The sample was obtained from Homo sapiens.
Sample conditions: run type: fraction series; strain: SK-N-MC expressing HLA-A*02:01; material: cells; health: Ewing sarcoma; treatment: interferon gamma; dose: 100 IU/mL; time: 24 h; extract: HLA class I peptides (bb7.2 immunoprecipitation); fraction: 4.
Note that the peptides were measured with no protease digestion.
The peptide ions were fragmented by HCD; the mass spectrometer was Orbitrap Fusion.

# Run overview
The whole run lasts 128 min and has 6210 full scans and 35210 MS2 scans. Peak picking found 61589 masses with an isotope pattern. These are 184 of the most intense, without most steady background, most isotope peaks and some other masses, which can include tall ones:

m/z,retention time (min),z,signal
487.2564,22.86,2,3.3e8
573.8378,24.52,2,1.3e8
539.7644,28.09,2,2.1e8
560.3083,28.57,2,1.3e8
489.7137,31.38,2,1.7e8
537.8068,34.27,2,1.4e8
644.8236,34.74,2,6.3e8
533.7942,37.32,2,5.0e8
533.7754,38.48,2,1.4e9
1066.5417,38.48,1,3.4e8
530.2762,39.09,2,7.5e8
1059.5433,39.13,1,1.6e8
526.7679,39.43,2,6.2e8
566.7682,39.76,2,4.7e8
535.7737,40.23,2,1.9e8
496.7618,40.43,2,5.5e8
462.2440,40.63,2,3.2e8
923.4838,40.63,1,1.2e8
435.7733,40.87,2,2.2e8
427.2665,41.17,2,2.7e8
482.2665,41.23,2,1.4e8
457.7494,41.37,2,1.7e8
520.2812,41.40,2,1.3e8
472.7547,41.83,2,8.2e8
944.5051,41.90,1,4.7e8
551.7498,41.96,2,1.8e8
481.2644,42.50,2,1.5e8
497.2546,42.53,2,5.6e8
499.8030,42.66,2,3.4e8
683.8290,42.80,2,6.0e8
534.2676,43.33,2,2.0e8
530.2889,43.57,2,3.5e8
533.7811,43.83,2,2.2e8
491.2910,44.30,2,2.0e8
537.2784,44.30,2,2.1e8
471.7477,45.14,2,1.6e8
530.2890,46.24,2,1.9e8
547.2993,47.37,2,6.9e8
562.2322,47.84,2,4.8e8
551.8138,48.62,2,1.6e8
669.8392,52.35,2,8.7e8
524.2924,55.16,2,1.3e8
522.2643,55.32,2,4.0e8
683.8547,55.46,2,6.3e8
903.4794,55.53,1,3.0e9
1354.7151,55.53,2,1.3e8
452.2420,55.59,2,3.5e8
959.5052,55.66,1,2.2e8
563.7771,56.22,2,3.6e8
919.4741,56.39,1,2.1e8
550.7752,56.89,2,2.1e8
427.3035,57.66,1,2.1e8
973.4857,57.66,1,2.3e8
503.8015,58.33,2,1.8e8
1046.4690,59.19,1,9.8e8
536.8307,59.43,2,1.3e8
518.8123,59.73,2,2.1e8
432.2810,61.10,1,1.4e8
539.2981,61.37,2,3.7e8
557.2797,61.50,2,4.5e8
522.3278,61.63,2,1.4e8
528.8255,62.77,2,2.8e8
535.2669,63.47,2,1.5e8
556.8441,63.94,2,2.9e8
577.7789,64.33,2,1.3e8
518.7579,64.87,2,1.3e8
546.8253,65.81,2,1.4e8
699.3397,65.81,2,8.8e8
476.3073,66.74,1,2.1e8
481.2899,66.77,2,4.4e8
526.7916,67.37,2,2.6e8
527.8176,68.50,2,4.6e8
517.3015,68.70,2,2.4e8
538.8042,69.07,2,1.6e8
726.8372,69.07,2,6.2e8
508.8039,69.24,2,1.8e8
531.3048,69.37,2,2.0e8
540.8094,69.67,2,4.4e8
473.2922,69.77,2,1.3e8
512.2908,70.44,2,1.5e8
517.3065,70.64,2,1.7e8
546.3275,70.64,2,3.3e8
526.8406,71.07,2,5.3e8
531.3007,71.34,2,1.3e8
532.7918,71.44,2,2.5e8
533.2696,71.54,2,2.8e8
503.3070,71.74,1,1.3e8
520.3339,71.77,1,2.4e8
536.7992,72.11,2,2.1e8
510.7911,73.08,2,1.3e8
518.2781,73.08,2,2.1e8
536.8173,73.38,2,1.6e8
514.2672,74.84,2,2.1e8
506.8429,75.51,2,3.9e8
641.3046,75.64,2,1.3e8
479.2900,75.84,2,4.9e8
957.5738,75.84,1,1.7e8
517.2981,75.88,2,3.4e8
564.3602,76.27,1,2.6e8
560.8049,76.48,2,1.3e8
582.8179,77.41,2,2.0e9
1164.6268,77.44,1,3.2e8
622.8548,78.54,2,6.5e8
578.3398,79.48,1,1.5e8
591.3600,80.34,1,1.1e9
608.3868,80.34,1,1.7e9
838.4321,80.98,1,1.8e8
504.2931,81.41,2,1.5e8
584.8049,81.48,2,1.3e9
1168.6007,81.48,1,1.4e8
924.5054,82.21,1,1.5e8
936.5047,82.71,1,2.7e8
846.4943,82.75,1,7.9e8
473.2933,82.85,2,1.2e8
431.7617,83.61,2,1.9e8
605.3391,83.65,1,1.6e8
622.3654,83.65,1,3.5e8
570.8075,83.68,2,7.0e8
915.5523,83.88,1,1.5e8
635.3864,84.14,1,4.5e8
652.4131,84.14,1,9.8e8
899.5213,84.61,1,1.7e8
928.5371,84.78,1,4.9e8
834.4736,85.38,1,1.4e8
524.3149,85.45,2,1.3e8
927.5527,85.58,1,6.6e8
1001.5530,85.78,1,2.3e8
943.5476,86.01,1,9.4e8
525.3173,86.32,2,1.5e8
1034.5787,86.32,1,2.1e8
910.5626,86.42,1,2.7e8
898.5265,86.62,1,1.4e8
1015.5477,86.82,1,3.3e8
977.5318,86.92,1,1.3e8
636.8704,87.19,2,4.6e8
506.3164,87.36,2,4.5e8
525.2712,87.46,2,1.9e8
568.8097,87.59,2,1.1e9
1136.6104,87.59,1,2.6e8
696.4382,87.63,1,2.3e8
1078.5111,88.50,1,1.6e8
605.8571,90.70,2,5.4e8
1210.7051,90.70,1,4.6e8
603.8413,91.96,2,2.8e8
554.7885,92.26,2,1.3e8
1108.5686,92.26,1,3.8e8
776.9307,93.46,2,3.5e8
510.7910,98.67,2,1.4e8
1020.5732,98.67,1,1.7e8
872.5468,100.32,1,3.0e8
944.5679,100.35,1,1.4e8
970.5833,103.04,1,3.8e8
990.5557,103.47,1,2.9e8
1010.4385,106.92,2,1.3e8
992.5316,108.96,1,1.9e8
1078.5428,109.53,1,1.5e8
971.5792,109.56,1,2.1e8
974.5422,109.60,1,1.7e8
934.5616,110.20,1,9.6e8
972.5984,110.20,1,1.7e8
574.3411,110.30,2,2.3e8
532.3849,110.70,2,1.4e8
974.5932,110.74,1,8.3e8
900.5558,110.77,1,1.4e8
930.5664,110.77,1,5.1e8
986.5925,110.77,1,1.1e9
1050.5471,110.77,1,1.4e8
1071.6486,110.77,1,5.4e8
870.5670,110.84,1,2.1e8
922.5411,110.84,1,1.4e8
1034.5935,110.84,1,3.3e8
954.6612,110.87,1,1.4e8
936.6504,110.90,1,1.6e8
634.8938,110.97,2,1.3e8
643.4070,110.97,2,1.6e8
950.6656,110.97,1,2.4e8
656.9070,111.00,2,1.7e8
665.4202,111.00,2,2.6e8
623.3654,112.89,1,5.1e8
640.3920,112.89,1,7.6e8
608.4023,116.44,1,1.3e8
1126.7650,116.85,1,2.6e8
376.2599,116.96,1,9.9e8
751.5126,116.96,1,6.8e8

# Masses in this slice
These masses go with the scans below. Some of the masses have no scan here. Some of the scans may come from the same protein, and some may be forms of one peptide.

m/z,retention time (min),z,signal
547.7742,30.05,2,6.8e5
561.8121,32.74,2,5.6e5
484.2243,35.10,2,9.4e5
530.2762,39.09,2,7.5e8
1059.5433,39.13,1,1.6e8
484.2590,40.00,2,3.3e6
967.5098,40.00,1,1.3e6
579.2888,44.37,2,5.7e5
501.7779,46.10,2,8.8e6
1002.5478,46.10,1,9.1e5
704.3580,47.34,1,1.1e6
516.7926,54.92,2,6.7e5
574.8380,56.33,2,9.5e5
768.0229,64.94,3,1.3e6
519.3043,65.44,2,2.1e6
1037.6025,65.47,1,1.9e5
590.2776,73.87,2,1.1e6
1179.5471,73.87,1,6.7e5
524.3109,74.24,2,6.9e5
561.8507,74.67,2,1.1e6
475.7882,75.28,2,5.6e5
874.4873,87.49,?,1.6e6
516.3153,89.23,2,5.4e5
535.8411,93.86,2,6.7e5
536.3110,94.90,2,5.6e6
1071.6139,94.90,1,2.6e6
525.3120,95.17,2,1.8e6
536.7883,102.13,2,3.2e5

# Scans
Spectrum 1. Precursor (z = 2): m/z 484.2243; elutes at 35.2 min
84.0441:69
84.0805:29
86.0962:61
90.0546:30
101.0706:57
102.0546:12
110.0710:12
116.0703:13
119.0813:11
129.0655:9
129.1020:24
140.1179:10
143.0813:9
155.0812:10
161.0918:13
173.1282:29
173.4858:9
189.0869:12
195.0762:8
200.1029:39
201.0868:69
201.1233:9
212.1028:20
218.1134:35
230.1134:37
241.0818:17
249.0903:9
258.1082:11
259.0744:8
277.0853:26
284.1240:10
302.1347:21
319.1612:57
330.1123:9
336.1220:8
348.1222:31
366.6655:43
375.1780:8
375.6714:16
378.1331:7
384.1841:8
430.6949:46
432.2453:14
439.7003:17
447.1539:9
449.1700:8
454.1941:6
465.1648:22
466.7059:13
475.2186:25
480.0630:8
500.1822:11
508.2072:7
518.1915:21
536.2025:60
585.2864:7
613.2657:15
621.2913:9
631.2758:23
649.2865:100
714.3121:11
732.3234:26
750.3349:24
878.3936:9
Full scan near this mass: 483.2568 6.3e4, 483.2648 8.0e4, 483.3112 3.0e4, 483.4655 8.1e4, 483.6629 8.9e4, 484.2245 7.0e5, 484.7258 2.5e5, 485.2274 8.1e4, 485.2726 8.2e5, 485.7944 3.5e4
Fragment annotation: y(1) +A (90.05), y(2) +Q (218.11), y(3) +T (319.16), y(4) +L (432.25), b(2) +ST (189.09), b(3) +M(ox) (336.12), b(4) +E (465.16), b(5) +A (536.20), b(6) +L (649.29), b(7) +T (750.33), b(8) +Q (878.39), y(2)-H2O (200.10), y(2)-NH3 (201.09), y(3)-NH3 (302.13), b(4)-H2O (447.15), b(5)-H2O (518.19), b(6)-CH4SO (585.29), b(6)-H2O (631.28), b(7)-H2O (732.32), a(2) (161.09), a(5) (508.21), a(6) (621.29), parent-H2O++ (475.22), int TQ-H2O (212.10), int TQ (230.11), int TM(ox) (249.09), int M(ox)E-H2O (259.07), int M(ox)E (277.09), int M(ox)EA-H2O (330.11), int M(ox)EA (348.12), int TM(ox)E (378.13), int TM(ox)EA (449.17), imm. E-H2O (84.04), imm. L/I (86.10), imm. Q (101.07), imm. E (102.05)
First choice: STM(ox)EALTQA, high, 99%
Protein: CUGBP Elav-like family member 1 (CELF1, Q92879)

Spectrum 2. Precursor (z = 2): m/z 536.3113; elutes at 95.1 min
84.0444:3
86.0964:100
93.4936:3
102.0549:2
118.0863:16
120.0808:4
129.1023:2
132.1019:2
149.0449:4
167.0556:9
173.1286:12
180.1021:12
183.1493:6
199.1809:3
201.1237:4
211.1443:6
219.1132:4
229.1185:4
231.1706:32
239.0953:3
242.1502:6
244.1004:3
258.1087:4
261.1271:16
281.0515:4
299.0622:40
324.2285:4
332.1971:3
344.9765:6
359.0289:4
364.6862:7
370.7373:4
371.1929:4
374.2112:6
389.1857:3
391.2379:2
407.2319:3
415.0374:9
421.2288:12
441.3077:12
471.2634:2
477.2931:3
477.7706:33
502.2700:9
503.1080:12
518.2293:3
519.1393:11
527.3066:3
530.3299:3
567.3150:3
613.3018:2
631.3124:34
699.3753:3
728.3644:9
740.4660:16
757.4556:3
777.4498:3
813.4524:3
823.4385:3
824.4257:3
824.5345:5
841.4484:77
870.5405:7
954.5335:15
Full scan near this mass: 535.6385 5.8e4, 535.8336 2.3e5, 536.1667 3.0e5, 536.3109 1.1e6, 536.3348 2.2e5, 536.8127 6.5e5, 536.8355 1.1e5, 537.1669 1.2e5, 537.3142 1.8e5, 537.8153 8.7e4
Fragment annotation: y(1) +V (118.09), y(2) +L (231.17), y(4) +PL (441.31), b(2) +LM(ox) (261.13), b(3) +L (374.21), b(4) +Q (502.27), b(5) +E (631.31), b(6) +P (728.36), b(7) +L (841.45), b(8) +L (954.53), b(5)-CH4SO (567.32), b(5)-H2O (613.30), b(7)-CH4SO (777.45), b(7)-H2O (823.44), b(7)-NH3 (824.43), a(7) (813.45), parent-H2O++ (527.31), int PL-CO (183.15), int PL (211.14), int LQ (242.15), int QE (258.11), int PLL (324.23), int LQE (371.19), int M(ox)LQ (389.19), int M(ox)LQE (518.23), imm. E-H2O (84.04), imm. L/I (86.10), imm. E (102.05)
First choice: LM(ox)LQEPLLV, high, 99%
Protein: Dolichyl-diphosphooligosaccharide--protein glycosyltransferase subunit 1 (RPN1, P04843)

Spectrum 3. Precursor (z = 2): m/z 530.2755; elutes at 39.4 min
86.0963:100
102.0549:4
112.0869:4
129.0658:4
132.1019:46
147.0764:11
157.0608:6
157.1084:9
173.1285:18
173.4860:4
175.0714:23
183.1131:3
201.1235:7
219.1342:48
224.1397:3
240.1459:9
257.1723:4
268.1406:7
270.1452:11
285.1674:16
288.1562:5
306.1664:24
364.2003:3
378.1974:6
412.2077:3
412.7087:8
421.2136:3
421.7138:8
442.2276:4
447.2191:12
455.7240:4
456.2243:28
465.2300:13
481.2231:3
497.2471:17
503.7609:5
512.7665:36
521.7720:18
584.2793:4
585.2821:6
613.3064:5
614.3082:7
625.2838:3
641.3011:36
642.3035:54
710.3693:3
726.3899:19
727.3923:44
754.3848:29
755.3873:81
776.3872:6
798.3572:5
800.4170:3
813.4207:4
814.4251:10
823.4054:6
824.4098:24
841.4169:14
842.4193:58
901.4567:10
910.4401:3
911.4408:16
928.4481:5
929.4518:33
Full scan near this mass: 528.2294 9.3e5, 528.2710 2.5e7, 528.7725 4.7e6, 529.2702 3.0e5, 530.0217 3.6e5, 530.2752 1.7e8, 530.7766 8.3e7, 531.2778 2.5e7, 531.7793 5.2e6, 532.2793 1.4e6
Fragment annotation: y(1) +I (132.10), y(2) +S (219.13), y(3) +S (306.17), b(2) +RQ (285.17), b(4) +PD (497.25), b(5) +S (584.28), b(6) +G (641.30), b(7) +I (754.38), b(8) +S (841.42), b(8)++ (421.21), b(9) +S (928.45), y(2)-H2O (201.12), y(3)-H2O (288.16), b(2)-NH3 (268.14), b(8)-H2O (823.41), b(8)-H2O++ (412.21), b(9)-H2O (910.44), b(9)-H2O++ (455.72), a(2) (257.17), a(6) (613.31), a(7) (726.39), a(8) (813.42), imm. L/I (86.10), imm. R-NH3 (112.09)
First choice: RQPDSGISSI, high, 99%
Protein: Dolichyl-diphosphooligosaccharide--protein glycosyltransferase subunit 1 (RPN1, P04843)

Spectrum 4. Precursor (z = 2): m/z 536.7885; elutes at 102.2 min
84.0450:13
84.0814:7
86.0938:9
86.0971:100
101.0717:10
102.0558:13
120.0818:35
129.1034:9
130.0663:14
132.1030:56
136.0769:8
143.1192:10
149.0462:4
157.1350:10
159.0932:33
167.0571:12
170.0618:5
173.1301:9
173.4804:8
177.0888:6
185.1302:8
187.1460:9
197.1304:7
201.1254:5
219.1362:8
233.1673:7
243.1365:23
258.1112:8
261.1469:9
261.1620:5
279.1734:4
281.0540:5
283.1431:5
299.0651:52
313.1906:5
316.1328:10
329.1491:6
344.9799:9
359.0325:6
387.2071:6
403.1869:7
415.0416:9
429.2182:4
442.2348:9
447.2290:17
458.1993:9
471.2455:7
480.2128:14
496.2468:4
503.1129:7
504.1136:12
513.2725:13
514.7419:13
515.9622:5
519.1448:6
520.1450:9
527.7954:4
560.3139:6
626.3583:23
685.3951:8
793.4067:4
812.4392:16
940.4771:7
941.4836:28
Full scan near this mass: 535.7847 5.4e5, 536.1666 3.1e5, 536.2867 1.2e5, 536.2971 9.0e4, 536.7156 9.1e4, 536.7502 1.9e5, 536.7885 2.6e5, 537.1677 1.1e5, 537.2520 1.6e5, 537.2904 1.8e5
Fragment annotation: y(1) +L (132.10), y(2) +E (261.15), y(3) +W (447.23), y(4) +L (560.31), b(2) +AL (185.13), b(3) +Q (313.19), b(4) +E (442.23), b(5) +A (513.27), b(6) +L (626.36), b(7) +W (812.44), b(8) +E (941.48), y(2)-H2O (243.14), y(3)-H2O (429.22), b(5)-NH3 (496.25), a(2) (157.14), int QE (258.11), int WE (316.13), int QEA (329.15), imm. E-H2O (84.05), imm. L/I (86.10), imm. Q (101.07), imm. E (102.06), imm. W (159.09)
First choice: ALQEALWEL, high, 99%
Protein: Leucine-rich repeat-containing protein 3 (LRRC3, Q9BY71)

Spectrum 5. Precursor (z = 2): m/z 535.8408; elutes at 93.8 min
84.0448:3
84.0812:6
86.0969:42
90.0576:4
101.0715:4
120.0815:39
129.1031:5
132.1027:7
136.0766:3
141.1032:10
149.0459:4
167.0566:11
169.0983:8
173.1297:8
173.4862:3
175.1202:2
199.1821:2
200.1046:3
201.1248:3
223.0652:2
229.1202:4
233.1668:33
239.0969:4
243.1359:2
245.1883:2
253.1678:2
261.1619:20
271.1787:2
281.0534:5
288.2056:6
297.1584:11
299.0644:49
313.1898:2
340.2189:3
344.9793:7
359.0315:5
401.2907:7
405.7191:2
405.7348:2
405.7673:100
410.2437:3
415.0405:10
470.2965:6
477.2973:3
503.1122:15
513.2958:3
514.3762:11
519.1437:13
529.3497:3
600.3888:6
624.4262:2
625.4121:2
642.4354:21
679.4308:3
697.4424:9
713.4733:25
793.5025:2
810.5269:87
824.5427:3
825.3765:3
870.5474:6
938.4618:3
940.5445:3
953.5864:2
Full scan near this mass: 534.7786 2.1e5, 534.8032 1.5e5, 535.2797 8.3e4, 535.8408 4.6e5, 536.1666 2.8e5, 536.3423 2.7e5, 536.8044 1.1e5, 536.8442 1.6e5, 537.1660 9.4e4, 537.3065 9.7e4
Fragment annotation: y(1) +L (132.10), y(2) +R (288.21), y(3) +L (401.29), y(4) +L (514.38), y(5) +Q (642.44), y(6) +A (713.47), y(7) +P (810.53), y(7)++ (405.77), b(2) +FL (261.16), b(8)++ (470.30), y(2)-NH3 (271.18), y(5)-NH3 (625.41), y(7)-NH3 (793.50), a(2) (233.17), int PA-CO (141.10), int PA (169.10), int AQ (200.10), int PAQ (297.16), int AQL (313.19), int LPAQ (410.24), int PAQLLR (679.43), imm. Q-NH3 (84.04), imm. L/I (86.10), imm. Q (101.07), imm. F (120.08)
First choice: FLPAQLLRL, high, 99%
Protein: Amino acid transporter heavy chain SLC3A2 (SLC3A2, P08195)

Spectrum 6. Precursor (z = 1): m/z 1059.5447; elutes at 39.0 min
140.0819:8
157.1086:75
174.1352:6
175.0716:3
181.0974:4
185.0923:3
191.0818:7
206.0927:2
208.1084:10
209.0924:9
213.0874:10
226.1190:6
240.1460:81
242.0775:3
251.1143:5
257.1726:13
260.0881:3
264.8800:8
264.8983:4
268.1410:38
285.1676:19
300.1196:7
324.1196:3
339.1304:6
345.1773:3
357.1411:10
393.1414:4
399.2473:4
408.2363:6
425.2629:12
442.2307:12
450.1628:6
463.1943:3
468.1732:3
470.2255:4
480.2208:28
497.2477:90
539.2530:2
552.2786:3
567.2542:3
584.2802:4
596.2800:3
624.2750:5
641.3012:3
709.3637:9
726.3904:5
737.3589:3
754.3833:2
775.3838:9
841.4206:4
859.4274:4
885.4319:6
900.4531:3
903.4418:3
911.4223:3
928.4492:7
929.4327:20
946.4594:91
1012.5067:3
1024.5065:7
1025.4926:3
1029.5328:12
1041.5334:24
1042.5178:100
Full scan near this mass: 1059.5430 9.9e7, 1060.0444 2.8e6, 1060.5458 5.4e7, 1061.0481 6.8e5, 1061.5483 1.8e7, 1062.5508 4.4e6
Same neutral mass as scan 3, at another charge and at about the same time. Shared peaks include that scan's b(2), b(4), b(5), b(6), b(7), b(8) and b(9).
Fragment annotation: y(8) (775.38), y(9) +Q (903.44), b(2) +RQ (285.17), b(4) +PD (497.25), b(5) +S (584.28), b(6) +G (641.30), b(7) +I (754.38), b(8) +S (841.42), b(9) +S (928.45), y(9)-H2O (885.43), b(5)-NH3 (567.25), b(6)-NH3 (624.28), b(7)-NH3 (737.36), b(9)-NH3 (911.42), a(2) (257.17), a(7) (726.39), a(9) (900.45), parent-H2O (1041.53), parent-NH3 (1042.52), int DSG-H2O (242.08), int DSG (260.09), int PDS (300.12), int SGIS (345.18), int PDSG (357.14), int PDSGI (470.23)
First choice: RQPDSGISSI, high, 99%
Protein: Dolichyl-diphosphooligosaccharide--protein glycosyltransferase subunit 1 (RPN1, P04843)

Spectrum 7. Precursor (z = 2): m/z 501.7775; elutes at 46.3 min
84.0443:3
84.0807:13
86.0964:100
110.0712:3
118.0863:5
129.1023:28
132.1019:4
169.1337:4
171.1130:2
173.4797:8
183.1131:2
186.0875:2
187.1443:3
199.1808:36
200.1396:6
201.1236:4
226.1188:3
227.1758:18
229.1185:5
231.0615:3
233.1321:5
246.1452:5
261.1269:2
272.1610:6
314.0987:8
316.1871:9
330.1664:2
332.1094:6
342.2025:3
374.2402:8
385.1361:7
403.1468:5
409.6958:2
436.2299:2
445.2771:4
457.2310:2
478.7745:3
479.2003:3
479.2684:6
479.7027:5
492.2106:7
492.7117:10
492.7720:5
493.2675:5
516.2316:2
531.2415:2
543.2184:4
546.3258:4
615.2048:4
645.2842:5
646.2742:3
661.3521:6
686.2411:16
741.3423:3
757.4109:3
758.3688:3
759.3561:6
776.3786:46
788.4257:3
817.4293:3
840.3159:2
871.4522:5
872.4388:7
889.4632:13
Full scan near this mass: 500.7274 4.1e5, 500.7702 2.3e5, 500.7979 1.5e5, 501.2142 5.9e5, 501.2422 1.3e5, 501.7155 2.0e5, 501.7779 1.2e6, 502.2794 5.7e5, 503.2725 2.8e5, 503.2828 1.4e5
Fragment annotation: y(1) +L (132.10), y(2) +N (246.15), y(3) +K (374.24), y(4) +A (445.28), y(5) +T (546.33), y(6) +D (661.35), y(7) +D (776.38), y(8) +L (889.46), b(2) +IL (227.18), b(3) +D (342.20), b(4) +D (457.23), b(7) +TAK (757.41), b(8) +N (871.45), b(8)++ (436.23), y(2)-NH3 (229.12), y(7)-H2O (758.37), y(7)-NH3 (759.36), y(8)-NH3 (872.44), a(2) (199.18), parent-H2O++ (492.77), parent-NH3++ (493.27), int AK (200.14), int DD (231.06), int DDT-H2O (314.10), int DDT (332.11), int DDTA (403.15), imm. K-NH3 (84.08), imm. L/I (86.10)
First choice: ILDDTAKNL, high, 99%
Protein: Transport and Golgi organization protein 1 homolog (MIA3, Q5JRA6)

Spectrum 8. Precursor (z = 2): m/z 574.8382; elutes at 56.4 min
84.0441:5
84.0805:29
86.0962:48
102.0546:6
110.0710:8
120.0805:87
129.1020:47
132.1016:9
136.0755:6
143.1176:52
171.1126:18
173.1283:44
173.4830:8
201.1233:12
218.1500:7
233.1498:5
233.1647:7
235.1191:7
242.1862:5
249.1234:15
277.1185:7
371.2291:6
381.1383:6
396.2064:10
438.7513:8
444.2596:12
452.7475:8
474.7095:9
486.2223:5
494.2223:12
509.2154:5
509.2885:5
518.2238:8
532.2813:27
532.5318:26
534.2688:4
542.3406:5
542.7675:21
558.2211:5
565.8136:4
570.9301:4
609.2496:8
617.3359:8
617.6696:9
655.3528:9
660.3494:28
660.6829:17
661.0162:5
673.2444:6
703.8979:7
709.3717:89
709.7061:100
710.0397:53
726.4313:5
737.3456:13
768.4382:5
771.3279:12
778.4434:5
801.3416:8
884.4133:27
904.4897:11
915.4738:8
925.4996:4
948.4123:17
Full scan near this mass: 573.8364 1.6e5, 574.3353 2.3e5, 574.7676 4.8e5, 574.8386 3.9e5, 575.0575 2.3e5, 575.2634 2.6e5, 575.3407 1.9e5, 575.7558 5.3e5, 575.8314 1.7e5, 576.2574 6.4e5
Fragment annotation: y(1) +L (132.10), y(7) (778.44), b(2) +KL (242.19), b(3) +E (371.23), b(7)++ (396.21), b(8) +L (904.49), b(8)++ (452.75), b(9)++ +L (509.29), imm. E-H2O (84.04), imm. K-NH3 (84.08), imm. L/I (86.10), imm. E (102.05), imm. H (110.07)
First choice: KLEPHEGLLL, low, 60%
Protein: Amino acid transporter heavy chain SLC3A2 (SLC3A2, P08195), if the peptide is right

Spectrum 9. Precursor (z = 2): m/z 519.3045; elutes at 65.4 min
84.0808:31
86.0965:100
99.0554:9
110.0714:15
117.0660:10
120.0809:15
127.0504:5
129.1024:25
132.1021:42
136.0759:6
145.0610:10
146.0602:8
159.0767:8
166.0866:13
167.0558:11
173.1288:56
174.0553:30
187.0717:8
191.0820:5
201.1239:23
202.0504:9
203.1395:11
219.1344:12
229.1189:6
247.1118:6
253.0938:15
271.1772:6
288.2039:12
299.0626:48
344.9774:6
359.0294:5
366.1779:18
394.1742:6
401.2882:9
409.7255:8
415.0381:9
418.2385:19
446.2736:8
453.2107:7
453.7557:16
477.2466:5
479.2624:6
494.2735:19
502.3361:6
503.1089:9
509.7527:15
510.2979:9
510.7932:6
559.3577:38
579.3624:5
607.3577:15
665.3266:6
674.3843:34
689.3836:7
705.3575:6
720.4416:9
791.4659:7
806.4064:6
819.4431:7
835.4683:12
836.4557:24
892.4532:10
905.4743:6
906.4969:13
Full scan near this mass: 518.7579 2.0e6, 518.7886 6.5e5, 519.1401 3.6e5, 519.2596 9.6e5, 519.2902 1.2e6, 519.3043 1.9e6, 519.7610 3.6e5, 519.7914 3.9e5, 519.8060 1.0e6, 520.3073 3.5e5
Fragment annotation: y(1) +L (132.10), y(2) +A (203.14), b(4) (494.27), b(5) +I (607.36), b(6) +L (720.44), b(7) +D (835.47), b(7)++ (418.24), b(8)++ +A (453.76), b(4)-NH3 (477.25), b(7)-NH3++ (409.73), a(5) (579.36), parent-H2O++ (510.30), parent-NH3++ (510.79), int IDH (366.18), int IDHI (479.26), imm. K-NH3 (84.08), imm. L/I (86.10), imm. H (110.07)
First choice: KIDHILDAL, high, 99%
Protein: Dolichyl-diphosphooligosaccharide--protein glycosyltransferase subunit 1 (RPN1, P04843)

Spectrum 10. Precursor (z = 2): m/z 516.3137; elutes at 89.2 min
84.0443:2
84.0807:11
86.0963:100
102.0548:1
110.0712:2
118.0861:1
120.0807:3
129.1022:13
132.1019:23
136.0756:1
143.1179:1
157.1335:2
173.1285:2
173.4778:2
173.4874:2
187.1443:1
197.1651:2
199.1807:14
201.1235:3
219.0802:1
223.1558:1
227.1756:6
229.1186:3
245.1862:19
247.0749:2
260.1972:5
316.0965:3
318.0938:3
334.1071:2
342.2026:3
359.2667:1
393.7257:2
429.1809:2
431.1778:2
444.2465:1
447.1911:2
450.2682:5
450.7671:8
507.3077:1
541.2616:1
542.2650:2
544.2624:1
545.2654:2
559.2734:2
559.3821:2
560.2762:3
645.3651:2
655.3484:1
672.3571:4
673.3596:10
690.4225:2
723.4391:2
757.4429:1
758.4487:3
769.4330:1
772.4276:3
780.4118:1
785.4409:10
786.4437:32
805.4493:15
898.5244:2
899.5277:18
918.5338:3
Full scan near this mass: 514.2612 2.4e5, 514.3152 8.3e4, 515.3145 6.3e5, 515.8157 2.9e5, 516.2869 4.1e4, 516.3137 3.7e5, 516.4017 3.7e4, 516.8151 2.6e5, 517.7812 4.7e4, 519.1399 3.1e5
Fragment annotation: y(1) +L (132.10), y(2) +K (260.20), y(3) +V (359.27), y(5) +SL (559.38), y(6) +M (690.42), y(7) +D (805.45), y(8) +L (918.53), b(2) +LL (227.18), b(3) +D (342.20), b(5) +MS (560.28), b(6) +L (673.36), b(7) +V (772.43), b(8)++ +K (450.77), b(5)-H2O (542.27), b(6)-H2O (655.35), a(2) (199.18), a(6) (645.37), parent-H2O++ (507.31), int SL-CO (173.13), int SL (201.12), int MS (219.08), int LD (229.12), int DM (247.07), int DMS-H2O (316.10), int DMS (334.11), int LDMS (447.19), imm. K-NH3 (84.08), imm. L/I (86.10)
First choice: LLDMSLVKL, high, 99%
Protein: Cell division cycle-associated protein 4 (CDCA4, Q9BXL8)
Probable second peptide in the scan: KLSDDLILL (2+, m/z 515.31): y(2) (245.19), b(4) (444.25), b(5) (559.27), b(6) (672.36), b(7) (785.44), b(8) (898.52)

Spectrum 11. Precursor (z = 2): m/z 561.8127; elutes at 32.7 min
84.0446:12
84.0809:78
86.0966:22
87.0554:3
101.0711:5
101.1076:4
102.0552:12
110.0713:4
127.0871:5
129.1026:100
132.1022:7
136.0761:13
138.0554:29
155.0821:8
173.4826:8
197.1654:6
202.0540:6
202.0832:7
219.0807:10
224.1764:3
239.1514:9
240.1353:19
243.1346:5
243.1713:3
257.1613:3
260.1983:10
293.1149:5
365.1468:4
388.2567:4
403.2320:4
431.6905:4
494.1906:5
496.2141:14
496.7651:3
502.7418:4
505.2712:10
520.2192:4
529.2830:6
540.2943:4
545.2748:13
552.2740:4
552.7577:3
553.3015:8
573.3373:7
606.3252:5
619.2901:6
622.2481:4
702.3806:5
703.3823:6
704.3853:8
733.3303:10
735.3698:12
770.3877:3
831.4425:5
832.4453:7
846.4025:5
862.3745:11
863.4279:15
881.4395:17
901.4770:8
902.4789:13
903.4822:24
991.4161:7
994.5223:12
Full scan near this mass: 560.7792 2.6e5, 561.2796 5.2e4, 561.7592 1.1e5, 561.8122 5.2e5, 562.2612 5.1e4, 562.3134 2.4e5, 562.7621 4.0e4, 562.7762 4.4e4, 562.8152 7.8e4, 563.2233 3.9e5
Fragment annotation: y(1) +I (132.10), y(2) +K (260.20), y(3) +Q (388.26), y(7) (881.44), y(8) +L (994.52), b(5) (606.33), b(6) +E (735.37), b(7) +Q (863.43), y(2)-NH3 (243.17), b(2)-H2O (224.18), b(7)-NH3 (846.40), a(1) (101.11), parent-NH3++ (553.30), int SNY (365.15), int SNYE (494.19), imm. E-H2O (84.04), imm. K-NH3 (84.08), imm. L/I (86.10), imm. N (87.06), imm. Q (101.07), imm. E (102.06), imm. Y (136.08)
First choice: KLSNYEQKI, high, 99%
Protein: Transport and Golgi organization protein 1 homolog (MIA3, Q5JRA6)
Probable second peptide in the scan: AM(ox)AQEGLREV (2+, m/z 560.28): b(2) (219.08), y(3) (403.23), y(5) (573.34), y(6) (702.38), y(8) (901.48)

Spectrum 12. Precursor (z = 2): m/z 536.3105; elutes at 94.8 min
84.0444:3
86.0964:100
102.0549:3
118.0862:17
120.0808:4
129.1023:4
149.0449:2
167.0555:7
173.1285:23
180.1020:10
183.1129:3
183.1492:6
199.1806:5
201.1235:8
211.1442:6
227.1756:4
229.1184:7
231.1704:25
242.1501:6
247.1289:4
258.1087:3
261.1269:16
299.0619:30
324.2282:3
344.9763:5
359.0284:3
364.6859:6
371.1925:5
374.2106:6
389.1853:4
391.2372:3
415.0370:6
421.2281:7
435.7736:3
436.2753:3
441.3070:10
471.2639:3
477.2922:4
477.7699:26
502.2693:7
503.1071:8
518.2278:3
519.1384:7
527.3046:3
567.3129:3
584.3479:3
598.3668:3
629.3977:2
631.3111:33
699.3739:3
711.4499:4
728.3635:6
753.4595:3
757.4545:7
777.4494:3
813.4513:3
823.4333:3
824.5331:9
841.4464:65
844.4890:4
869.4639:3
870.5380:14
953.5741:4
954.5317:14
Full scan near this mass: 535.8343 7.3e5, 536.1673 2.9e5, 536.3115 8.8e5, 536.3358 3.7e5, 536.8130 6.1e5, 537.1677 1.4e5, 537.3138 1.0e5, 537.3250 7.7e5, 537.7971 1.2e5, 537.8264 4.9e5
Same precursor as scan 2 and at about the same time. Recurring here: that scan's b(4), b(5), b(6), b(7), b(8), y(1), y(2) and y(4).
Fragment annotation: y(1) +V (118.09), y(2) +L (231.17), y(4) +PL (441.31), b(2) +LM(ox) (261.13), b(3) +L (374.21), b(4) +Q (502.27), b(5) +E (631.31), b(6) +P (728.36), b(7) +L (841.45), b(8) +L (954.53), b(5)-CH4SO (567.31), b(7)-CH4SO (777.45), b(7)-H2O (823.43), a(7) (813.45), parent-H2O++ (527.30), int PL-CO (183.15), int LL-CO (199.18), int PL (211.14), int LL (227.18), int LQ (242.15), int QE (258.11), int PLL (324.23), int LQE (371.19), int M(ox)LQ (389.19), int M(ox)LQE (518.23), imm. E-H2O (84.04), imm. L/I (86.10), imm. E (102.05)
First choice: LM(ox)LQEPLLV, high, 99%
Protein: Dolichyl-diphosphooligosaccharide--protein glycosyltransferase subunit 1 (RPN1, P04843)
Probable second peptide in the scan: SIIQRLLEV (2+, m/z 535.83): b(2) (201.12), y(2) (247.13), b(5) (598.37), y(5) (629.40), b(6) (711.45), y(6) (757.45), b(7) (824.53), y(7) (870.54), b(8) (953.57)

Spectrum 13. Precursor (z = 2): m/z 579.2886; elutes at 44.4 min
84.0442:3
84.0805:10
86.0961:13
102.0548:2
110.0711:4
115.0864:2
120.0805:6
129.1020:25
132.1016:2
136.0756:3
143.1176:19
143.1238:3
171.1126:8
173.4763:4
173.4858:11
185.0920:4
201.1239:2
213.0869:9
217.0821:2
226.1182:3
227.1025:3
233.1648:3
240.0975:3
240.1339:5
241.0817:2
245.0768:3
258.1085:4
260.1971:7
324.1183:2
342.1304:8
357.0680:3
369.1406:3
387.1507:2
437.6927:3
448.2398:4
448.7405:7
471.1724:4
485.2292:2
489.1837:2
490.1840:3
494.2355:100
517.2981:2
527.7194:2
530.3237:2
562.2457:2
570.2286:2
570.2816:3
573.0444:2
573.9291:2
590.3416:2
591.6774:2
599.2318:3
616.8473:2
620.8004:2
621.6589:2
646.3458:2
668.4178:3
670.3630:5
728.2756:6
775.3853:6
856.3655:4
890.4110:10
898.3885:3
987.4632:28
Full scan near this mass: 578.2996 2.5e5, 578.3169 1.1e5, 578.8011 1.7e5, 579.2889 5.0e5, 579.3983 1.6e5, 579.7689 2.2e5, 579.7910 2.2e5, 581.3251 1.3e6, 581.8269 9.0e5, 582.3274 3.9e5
Fragment annotation: y(1) +L (132.10), y(2) +K (260.20), y(4) +QE (517.30), y(5) +E (646.35), y(6) +E (775.39), y(7) +D (890.41), y(8) +P (987.46), y(8)++ (494.24), b(2) +GL (171.11), y(8)-H2O++ (485.23), a(2) (143.12), parent-H2O++ (570.28), int PD-CO (185.09), int PD (213.09), int DE-CO (217.08), int EQ-H2O (240.10), int DE (245.08), int EQ (258.11), int PDE-H2O (324.12), int PDE (342.13), int EEQ-H2O (369.14), int EEQ (387.15), int PDEE (471.17), int PDEEQ (599.23), int PDEEQE (728.28), imm. E-H2O (84.04), imm. K-NH3 (84.08), imm. L/I (86.10), imm. E (102.05)
First choice: GLPDEEQEKL, high, 99%
Protein: Ribosomal biogenesis protein LAS1L (LAS1L, Q9Y4W2)

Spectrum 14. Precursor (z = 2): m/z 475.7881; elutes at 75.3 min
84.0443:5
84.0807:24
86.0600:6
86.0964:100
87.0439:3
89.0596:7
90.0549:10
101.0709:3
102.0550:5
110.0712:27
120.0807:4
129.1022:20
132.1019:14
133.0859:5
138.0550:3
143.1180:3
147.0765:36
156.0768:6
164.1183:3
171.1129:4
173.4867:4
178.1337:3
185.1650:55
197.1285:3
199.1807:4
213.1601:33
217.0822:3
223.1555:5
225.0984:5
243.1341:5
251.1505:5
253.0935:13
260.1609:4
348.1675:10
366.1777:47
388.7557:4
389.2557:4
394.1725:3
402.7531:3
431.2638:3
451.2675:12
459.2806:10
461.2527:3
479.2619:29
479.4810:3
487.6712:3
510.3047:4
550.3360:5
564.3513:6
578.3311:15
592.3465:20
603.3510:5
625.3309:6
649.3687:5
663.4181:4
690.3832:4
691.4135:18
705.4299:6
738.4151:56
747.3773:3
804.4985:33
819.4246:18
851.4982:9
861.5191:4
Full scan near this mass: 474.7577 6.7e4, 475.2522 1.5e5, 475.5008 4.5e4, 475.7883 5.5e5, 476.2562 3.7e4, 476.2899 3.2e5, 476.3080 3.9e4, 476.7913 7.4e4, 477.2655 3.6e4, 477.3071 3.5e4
Fragment annotation: y(1) +A (90.05), y(3) +VA (260.16), y(6) +HID (625.33), y(7) +L (738.42), y(8) +L (851.50), b(2) +VL (213.16), b(6) (691.41), b(8) +VA (861.52), b(8)++ (431.26), a(2) (185.17), a(6) (663.42), int VA-CO (143.12), int VA (171.11), int LH-CO (223.16), int LH (251.15), int HID (366.18), int LHID (479.26), imm. L/I (86.10), imm. H (110.07)
First choice: VLLHIDVAA, fairly high, 85%
Protein: Dol-P-Man:Man(7)GlcNAc(2)-PP-Dol alpha-1,6-mannosyltransferase (ALG12, Q9BV10)

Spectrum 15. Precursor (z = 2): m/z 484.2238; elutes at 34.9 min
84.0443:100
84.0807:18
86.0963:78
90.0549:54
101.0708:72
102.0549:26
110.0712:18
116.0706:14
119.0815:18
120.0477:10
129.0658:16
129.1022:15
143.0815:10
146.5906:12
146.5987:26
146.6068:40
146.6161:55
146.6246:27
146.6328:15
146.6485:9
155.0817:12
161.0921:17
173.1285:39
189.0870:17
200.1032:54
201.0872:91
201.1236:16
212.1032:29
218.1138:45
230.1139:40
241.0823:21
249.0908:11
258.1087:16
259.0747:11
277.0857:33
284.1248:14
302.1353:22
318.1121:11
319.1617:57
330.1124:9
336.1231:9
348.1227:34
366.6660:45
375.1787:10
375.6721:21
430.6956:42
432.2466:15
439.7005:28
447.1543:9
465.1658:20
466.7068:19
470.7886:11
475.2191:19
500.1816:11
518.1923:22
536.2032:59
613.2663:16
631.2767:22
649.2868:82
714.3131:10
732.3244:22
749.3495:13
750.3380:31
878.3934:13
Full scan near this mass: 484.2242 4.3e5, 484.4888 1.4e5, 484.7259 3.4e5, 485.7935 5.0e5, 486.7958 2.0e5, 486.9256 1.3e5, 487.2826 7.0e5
Same precursor as scan 1 and at about the same time. The peaks in common include scan 1's b(5), b(6), b(7), b(8), y(1), y(2), y(3) and y(4).
Fragment annotation: y(1) +A (90.05), y(2) +Q (218.11), y(3) +T (319.16), y(4) +L (432.25), b(2) +ST (189.09), b(3) +M(ox) (336.12), b(4) +E (465.17), b(5) +A (536.20), b(6) +L (649.29), b(7) +T (750.34), b(8) +Q (878.39), y(2)-H2O (200.10), y(2)-NH3 (201.09), y(3)-NH3 (302.14), b(3)-H2O (318.11), b(4)-H2O (447.15), b(5)-H2O (518.19), b(6)-H2O (631.28), b(7)-H2O (732.32), a(2) (161.09), parent-H2O++ (475.22), int TQ-H2O (212.10), int TQ (230.11), int TM(ox) (249.09), int M(ox)E-H2O (259.07), int M(ox)E (277.09), int M(ox)EA-H2O (330.11), int M(ox)EA (348.12), imm. E-H2O (84.04), imm. L/I (86.10), imm. Q (101.07), imm. E (102.05)
First choice: STM(ox)EALTQA, high, 99%
Protein: CUGBP Elav-like family member 1 (CELF1, Q92879)

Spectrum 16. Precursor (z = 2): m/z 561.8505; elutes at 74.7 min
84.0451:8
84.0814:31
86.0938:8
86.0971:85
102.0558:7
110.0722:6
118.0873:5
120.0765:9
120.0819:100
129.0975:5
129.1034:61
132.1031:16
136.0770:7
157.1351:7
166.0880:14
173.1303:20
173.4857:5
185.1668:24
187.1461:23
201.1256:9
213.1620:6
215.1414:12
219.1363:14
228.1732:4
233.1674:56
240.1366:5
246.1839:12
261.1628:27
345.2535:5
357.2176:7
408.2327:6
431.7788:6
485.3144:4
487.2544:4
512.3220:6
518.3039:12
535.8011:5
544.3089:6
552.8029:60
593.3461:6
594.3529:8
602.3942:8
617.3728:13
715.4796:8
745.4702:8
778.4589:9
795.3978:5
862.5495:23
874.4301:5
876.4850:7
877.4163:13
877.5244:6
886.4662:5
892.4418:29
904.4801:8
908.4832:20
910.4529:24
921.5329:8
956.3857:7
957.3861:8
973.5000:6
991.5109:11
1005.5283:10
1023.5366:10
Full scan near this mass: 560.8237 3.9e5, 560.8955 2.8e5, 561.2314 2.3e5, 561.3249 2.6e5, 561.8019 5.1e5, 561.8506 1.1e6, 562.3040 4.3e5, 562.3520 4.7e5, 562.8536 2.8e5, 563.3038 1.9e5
Fragment annotation: y(1) +V (118.09), y(2) +K (246.18), y(3) +V (345.25), y(5) +KE (602.39), y(6) +L (715.48), y(7) +F (862.55), y(7)++ (431.78), b(2) +FL (261.16), b(3) +F (408.23), b(6) +LKE (778.46), b(7) +V (877.52), y(2)-H2O (228.17), a(2) (233.17), int KEV (357.22), int KEVK (485.31), int FLKE (518.30), imm. E-H2O (84.05), imm. K-NH3 (84.08), imm. L/I (86.10), imm. E (102.06), imm. F (120.08)
First choice: FLFLKEVKV, high, 99%
Protein: LINE-1 type transposase domain-containing protein 1 (L1TD1, Q5T7N2)

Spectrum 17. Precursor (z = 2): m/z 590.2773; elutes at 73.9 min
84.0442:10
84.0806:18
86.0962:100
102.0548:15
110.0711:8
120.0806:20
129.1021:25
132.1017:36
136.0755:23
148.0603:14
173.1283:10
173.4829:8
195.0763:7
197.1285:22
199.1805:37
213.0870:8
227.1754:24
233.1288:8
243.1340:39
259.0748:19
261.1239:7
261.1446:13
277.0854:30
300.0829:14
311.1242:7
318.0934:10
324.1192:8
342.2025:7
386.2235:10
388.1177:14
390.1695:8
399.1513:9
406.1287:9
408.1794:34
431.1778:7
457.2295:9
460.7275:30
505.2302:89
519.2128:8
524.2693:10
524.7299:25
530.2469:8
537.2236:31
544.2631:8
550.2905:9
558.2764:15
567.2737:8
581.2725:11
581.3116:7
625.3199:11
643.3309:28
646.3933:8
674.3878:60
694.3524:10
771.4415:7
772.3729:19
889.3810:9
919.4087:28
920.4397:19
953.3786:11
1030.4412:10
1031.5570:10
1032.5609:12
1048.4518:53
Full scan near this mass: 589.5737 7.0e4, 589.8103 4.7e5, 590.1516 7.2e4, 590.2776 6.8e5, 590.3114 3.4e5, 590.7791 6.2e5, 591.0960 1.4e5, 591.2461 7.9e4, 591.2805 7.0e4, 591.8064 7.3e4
Fragment annotation: y(1) +I (132.10), y(2) +E (261.14), y(3) +M(ox) (408.18), y(4) +E (537.22), y(8) (953.38), b(2) +IL (227.18), b(3) +D (342.20), b(4) +D (457.23), b(5) +S (544.26), b(6) +V (643.33), b(7) +E (772.37), b(8) +M(ox) (919.41), b(9) +E (1048.45), y(2)-H2O (243.13), y(3)-H2O (390.17), y(4)-H2O (519.21), y(8)-CH4SO (889.38), b(6)-H2O (625.32), b(9)-H2O (1030.44), a(2) (199.18), parent-CH4SO++ (558.28), parent-H2O++ (581.27), int EM(ox)-H2O (259.07), int EM(ox) (277.09), int DDS-H2O (300.08), int DDS (318.09), int EM(ox)E-H2O (388.12), int EM(ox)E (406.13), int LDDS (431.18), imm. E-H2O (84.04), imm. L/I (86.10), imm. E (102.05)
First choice: ILDDSVEM(ox)EI, high, 99%
Protein: Dolichyl-diphosphooligosaccharide--protein glycosyltransferase subunit 1 (RPN1, P04843)

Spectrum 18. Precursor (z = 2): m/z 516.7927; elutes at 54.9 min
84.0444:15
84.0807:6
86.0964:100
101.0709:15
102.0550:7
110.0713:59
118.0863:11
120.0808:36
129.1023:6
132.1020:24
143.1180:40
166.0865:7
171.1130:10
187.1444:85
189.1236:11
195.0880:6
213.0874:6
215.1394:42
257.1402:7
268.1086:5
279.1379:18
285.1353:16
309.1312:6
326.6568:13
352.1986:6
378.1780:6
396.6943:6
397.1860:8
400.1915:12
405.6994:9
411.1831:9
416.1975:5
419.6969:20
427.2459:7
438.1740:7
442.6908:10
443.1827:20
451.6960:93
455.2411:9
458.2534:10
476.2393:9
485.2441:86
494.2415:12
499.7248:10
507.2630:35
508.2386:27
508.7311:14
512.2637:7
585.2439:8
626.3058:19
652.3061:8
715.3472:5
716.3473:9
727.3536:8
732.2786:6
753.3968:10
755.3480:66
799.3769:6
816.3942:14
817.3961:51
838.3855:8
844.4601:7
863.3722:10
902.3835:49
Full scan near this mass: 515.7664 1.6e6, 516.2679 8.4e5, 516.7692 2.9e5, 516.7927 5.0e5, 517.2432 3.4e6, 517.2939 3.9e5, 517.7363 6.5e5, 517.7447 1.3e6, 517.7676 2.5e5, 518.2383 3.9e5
Fragment annotation: -
First choice: no reliable match
A peptide near this m/z would explain some peaks: GLFHGNEM(ox)L (2+, m/z 517.24): y(1) (132.10), b(2) (171.11), y(2) (279.14), b(4) (455.24), b(5) (512.26), b(6) (626.31), b(7) (755.35), y(7) (863.37), b(8) (902.38)

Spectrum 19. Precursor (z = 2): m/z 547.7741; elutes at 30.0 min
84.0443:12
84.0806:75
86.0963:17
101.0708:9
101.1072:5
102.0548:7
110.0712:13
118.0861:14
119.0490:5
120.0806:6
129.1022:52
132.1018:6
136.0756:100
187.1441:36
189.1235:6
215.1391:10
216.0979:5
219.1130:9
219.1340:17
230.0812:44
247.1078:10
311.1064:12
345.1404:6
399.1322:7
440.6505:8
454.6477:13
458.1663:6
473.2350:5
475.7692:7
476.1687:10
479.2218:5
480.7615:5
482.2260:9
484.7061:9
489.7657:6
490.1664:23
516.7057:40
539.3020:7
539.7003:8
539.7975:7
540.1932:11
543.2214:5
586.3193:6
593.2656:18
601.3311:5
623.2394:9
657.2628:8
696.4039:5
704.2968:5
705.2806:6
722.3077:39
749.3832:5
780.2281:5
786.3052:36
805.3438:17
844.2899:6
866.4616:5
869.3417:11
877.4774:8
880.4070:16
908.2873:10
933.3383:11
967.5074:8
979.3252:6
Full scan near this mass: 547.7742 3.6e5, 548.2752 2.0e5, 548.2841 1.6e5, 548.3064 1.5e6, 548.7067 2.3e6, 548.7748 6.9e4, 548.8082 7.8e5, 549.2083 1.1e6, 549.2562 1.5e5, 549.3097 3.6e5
Fragment annotation: y(1) +L (132.10), y(7) (880.41), b(2) +TI (215.14), b(8)++ (482.23), b(4)-NH3 (473.24), a(2) (187.14), imm. E-H2O (84.04), imm. K-NH3 (84.08), imm. L/I (86.10), imm. K (101.11), imm. E (102.05)
First choice: TIM(ox)KENTEL, very low, 35%
Protein: Transport and Golgi organization protein 1 homolog (MIA3, Q5JRA6), if the peptide is right

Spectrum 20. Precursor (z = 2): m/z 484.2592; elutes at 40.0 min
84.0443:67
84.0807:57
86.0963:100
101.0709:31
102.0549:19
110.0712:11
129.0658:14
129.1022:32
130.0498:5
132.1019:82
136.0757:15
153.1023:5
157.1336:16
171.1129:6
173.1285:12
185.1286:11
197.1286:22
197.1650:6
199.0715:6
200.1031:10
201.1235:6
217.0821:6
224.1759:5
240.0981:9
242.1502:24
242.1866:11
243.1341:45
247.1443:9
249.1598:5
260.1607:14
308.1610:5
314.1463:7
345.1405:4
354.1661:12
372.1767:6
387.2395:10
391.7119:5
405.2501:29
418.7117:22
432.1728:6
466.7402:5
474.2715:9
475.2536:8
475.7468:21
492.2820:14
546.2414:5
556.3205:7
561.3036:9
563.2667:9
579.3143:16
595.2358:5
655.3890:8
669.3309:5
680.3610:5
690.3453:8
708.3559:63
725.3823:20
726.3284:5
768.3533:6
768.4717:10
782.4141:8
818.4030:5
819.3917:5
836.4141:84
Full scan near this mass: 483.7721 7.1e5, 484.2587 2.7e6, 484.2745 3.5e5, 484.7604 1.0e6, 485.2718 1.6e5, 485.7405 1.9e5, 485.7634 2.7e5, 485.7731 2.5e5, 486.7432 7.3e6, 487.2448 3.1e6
Fragment annotation: y(1) +L (132.10), y(2) +Q (260.16), y(5) +SSE (563.27), y(6) +Y (726.33), b(2) +KL (242.19), b(3) +Y (405.25), b(4) +S (492.28), b(5) +S (579.31), b(6) +E (708.36), b(7) +Q (836.41), b(7)++ (418.71), y(2)-H2O (242.15), y(2)-NH3 (243.13), y(3)-NH3 (372.18), y(5)-NH3 (546.24), b(2)-H2O (224.18), b(3)-H2O (387.24), b(4)-H2O (474.27), b(5)-H2O (561.30), b(6)-H2O (690.35), b(7)-H2O (818.40), b(7)-NH3 (819.39), a(6) (680.36), parent-H2O++ (475.25), parent-NH3++ (475.75), int SE-H2O (199.07), int SE (217.08), int SEQ (345.14), int SSEQ (432.17), imm. E-H2O (84.04), imm. K-NH3 (84.08), imm. L/I (86.10), imm. Q (101.07), imm. E (102.05), imm. Y (136.08)
First choice: KLYSSEQL, high, 99%
Protein: DNA damage-inducible transcript 4 protein (DDIT4, Q9NX09)

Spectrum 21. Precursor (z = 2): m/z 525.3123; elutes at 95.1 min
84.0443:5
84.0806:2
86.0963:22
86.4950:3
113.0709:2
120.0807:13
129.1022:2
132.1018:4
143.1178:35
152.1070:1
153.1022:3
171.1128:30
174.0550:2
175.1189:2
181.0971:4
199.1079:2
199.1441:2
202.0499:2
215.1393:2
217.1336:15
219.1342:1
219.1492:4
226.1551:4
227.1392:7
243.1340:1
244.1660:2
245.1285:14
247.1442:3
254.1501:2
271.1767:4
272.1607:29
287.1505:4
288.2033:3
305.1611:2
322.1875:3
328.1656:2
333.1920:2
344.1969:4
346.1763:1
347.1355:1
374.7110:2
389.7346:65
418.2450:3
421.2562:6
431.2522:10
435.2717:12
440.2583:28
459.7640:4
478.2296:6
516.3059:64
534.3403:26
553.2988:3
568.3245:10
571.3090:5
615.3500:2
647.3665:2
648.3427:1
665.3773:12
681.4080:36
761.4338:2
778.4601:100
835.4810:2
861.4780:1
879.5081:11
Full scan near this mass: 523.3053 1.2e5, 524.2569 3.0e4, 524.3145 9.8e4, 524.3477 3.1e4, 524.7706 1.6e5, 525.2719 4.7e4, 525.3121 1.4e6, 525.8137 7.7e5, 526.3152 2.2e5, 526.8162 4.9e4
Fragment annotation: y(1) +L (132.10), y(2) +R (288.20), y(3) +F (435.27), y(4) +V (534.34), y(5) +F (681.41), y(6) +P (778.46), y(6)++ (389.73), y(7) +T (879.51), y(7)++ (440.26), b(2) +GL (171.11), b(3) +T (272.16), b(6) +PFV (615.35), b(8)++ +FR (459.76), y(2)-NH3 (271.18), y(3)-NH3 (418.25), y(6)-NH3 (761.43), y(7)-H2O++ (431.25), b(2)-H2O (153.10), b(3)-H2O (254.15), a(2) (143.12), a(3) (244.17), parent-H2O++ (516.31), int TP-H2O (181.10), int TP (199.11), int LT (215.14), int PF-CO (217.13), int FV-CO (219.15), int PF (245.13), int FV (247.14), int TPF-H2O (328.17), int PFV (344.20), int TPF (346.18), int PFVFR (647.37), imm. L/I (86.10), imm. F (120.08)
First choice: GLTPFVFRL, high, 99%
Protein: Protein PHTF2 (PHTF2, Q8N3S3)

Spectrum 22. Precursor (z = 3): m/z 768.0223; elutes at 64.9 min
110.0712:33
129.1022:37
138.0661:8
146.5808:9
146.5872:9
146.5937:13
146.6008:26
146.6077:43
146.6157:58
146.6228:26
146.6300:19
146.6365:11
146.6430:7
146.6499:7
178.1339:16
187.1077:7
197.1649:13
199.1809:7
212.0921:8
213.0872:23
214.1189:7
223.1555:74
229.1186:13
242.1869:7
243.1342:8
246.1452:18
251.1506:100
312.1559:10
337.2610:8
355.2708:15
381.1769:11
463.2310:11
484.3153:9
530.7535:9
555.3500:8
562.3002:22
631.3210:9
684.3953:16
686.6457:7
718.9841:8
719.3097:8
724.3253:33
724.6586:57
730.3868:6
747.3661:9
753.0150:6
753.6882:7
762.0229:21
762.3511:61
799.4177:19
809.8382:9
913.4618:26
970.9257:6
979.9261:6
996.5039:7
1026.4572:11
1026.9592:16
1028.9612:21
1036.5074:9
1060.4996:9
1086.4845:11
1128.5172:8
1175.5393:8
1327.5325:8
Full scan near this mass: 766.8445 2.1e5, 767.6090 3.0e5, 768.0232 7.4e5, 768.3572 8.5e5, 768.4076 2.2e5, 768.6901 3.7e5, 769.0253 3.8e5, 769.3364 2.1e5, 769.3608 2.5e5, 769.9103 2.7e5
Fragment annotation: -
First choice: not identified

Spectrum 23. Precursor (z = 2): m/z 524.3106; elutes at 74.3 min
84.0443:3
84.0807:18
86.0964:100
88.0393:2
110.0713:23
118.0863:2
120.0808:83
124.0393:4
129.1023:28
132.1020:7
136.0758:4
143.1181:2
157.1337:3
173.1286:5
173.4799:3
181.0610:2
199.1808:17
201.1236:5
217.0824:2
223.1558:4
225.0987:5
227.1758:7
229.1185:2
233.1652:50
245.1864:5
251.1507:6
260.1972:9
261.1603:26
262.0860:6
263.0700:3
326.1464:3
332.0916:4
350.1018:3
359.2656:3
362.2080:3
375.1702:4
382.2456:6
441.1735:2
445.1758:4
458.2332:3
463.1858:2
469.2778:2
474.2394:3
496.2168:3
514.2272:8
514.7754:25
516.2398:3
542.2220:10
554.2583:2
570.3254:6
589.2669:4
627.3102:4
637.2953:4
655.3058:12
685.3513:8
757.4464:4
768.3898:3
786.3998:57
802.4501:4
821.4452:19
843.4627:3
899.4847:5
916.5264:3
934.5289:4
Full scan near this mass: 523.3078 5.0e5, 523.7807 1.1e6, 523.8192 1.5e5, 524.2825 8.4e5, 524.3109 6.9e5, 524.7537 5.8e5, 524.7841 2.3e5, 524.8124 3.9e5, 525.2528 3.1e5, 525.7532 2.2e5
Relative to scan 10, the neutral mass is about 15.99 Da heavier. The peaks in common include scan 10's b(2), y(1), y(2) and y(3). Moved by the same mass: scan 10's y(7) to 821.45, y(8) to 934.53.
Fragment annotation: y(1) +L (132.10), y(2) +K (260.20), y(3) +V (359.27), y(7) (821.45), y(8) +L (934.53), b(2) +LL (227.18), b(8) (916.53), y(7)-CH4SO (757.45), b(8)-NH3 (899.48), a(2) (199.18), int DM(ox)S-H2O (332.09), int DM(ox)S (350.10), int LDM(ox)S (463.19), imm. K-NH3 (84.08), imm. L/I (86.10), imm. D (88.04)
First choice: LLDM(ox)SLVKL, high, 99%
Protein: Cell division cycle-associated protein 4 (CDCA4, Q9BXL8)
Probable second peptide in the scan: FLTDTSHLL (2+, m/z 523.78): y(2) (245.19), b(2) (261.16), b(3) (362.21), y(3) (382.25), y(4) (469.28), y(5) (570.33), y(6) (685.35), y(7) (786.40)

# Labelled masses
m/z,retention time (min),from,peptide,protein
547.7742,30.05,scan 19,TIM(ox)KENTEL (only a guess),"MIA3, if the peptide is right"
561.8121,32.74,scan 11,KLSNYEQKI,MIA3
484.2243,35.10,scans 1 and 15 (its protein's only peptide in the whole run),STM(ox)EALTQA,CELF1 (rests on one peptide)
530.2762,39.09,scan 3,RQPDSGISSI,RPN1
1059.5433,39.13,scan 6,RQPDSGISSI,RPN1
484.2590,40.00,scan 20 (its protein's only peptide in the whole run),KLYSSEQL,DDIT4 (rests on one peptide)
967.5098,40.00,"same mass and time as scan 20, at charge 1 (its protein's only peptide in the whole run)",KLYSSEQL,DDIT4 (rests on one peptide)
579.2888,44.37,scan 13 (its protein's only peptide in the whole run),GLPDEEQEKL,LAS1L (rests on one peptide)
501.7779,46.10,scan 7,ILDDTAKNL,MIA3
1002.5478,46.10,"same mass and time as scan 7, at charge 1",ILDDTAKNL,MIA3
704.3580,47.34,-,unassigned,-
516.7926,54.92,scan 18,unassigned,-
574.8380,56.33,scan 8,KLEPHEGLLL (uncertain),"SLC3A2, if the peptide is right"
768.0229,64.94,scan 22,unassigned,-
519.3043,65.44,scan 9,KIDHILDAL,RPN1
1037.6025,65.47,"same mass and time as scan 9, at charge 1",KIDHILDAL,RPN1
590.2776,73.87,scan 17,ILDDSVEM(ox)EI,RPN1
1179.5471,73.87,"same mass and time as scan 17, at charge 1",ILDDSVEM(ox)EI,RPN1
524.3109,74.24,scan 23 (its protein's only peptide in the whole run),LLDM(ox)SLVKL,CDCA4 (rests on one peptide)
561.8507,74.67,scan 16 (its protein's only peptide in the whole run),FLFLKEVKV,L1TD1 (rests on one peptide)
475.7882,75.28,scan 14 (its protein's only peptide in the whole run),VLLHIDVAA,ALG12 (rests on one peptide)
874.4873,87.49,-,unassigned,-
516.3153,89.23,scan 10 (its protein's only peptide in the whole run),LLDMSLVKL,CDCA4 (rests on one peptide)
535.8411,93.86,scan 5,FLPAQLLRL,SLC3A2
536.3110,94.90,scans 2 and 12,LM(ox)LQEPLLV,RPN1
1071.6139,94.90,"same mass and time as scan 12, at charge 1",LM(ox)LQEPLLV,RPN1
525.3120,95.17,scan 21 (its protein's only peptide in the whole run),GLTPFVFRL,PHTF2 (rests on one peptide)
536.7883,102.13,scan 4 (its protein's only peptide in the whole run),ALQEALWEL,LRRC3 (rests on one peptide)

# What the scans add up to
- Scans 2, 3, 6, 9, 12 and 17: 4 peptides of Dolichyl-diphosphooligosaccharide--protein glycosyltransferase subunit 1 (RPN1, P04843). These scans cover residues 268-277, 307-316, 434-442 and 599-607 of its 607 residues.
- Scans 7 and 11: 2 peptides of Transport and Golgi organization protein 1 homolog (MIA3, Q5JRA6). These scans cover residues 1233-1241 and 1278-1286 of its 1907 residues. Scan 19 may belong here too.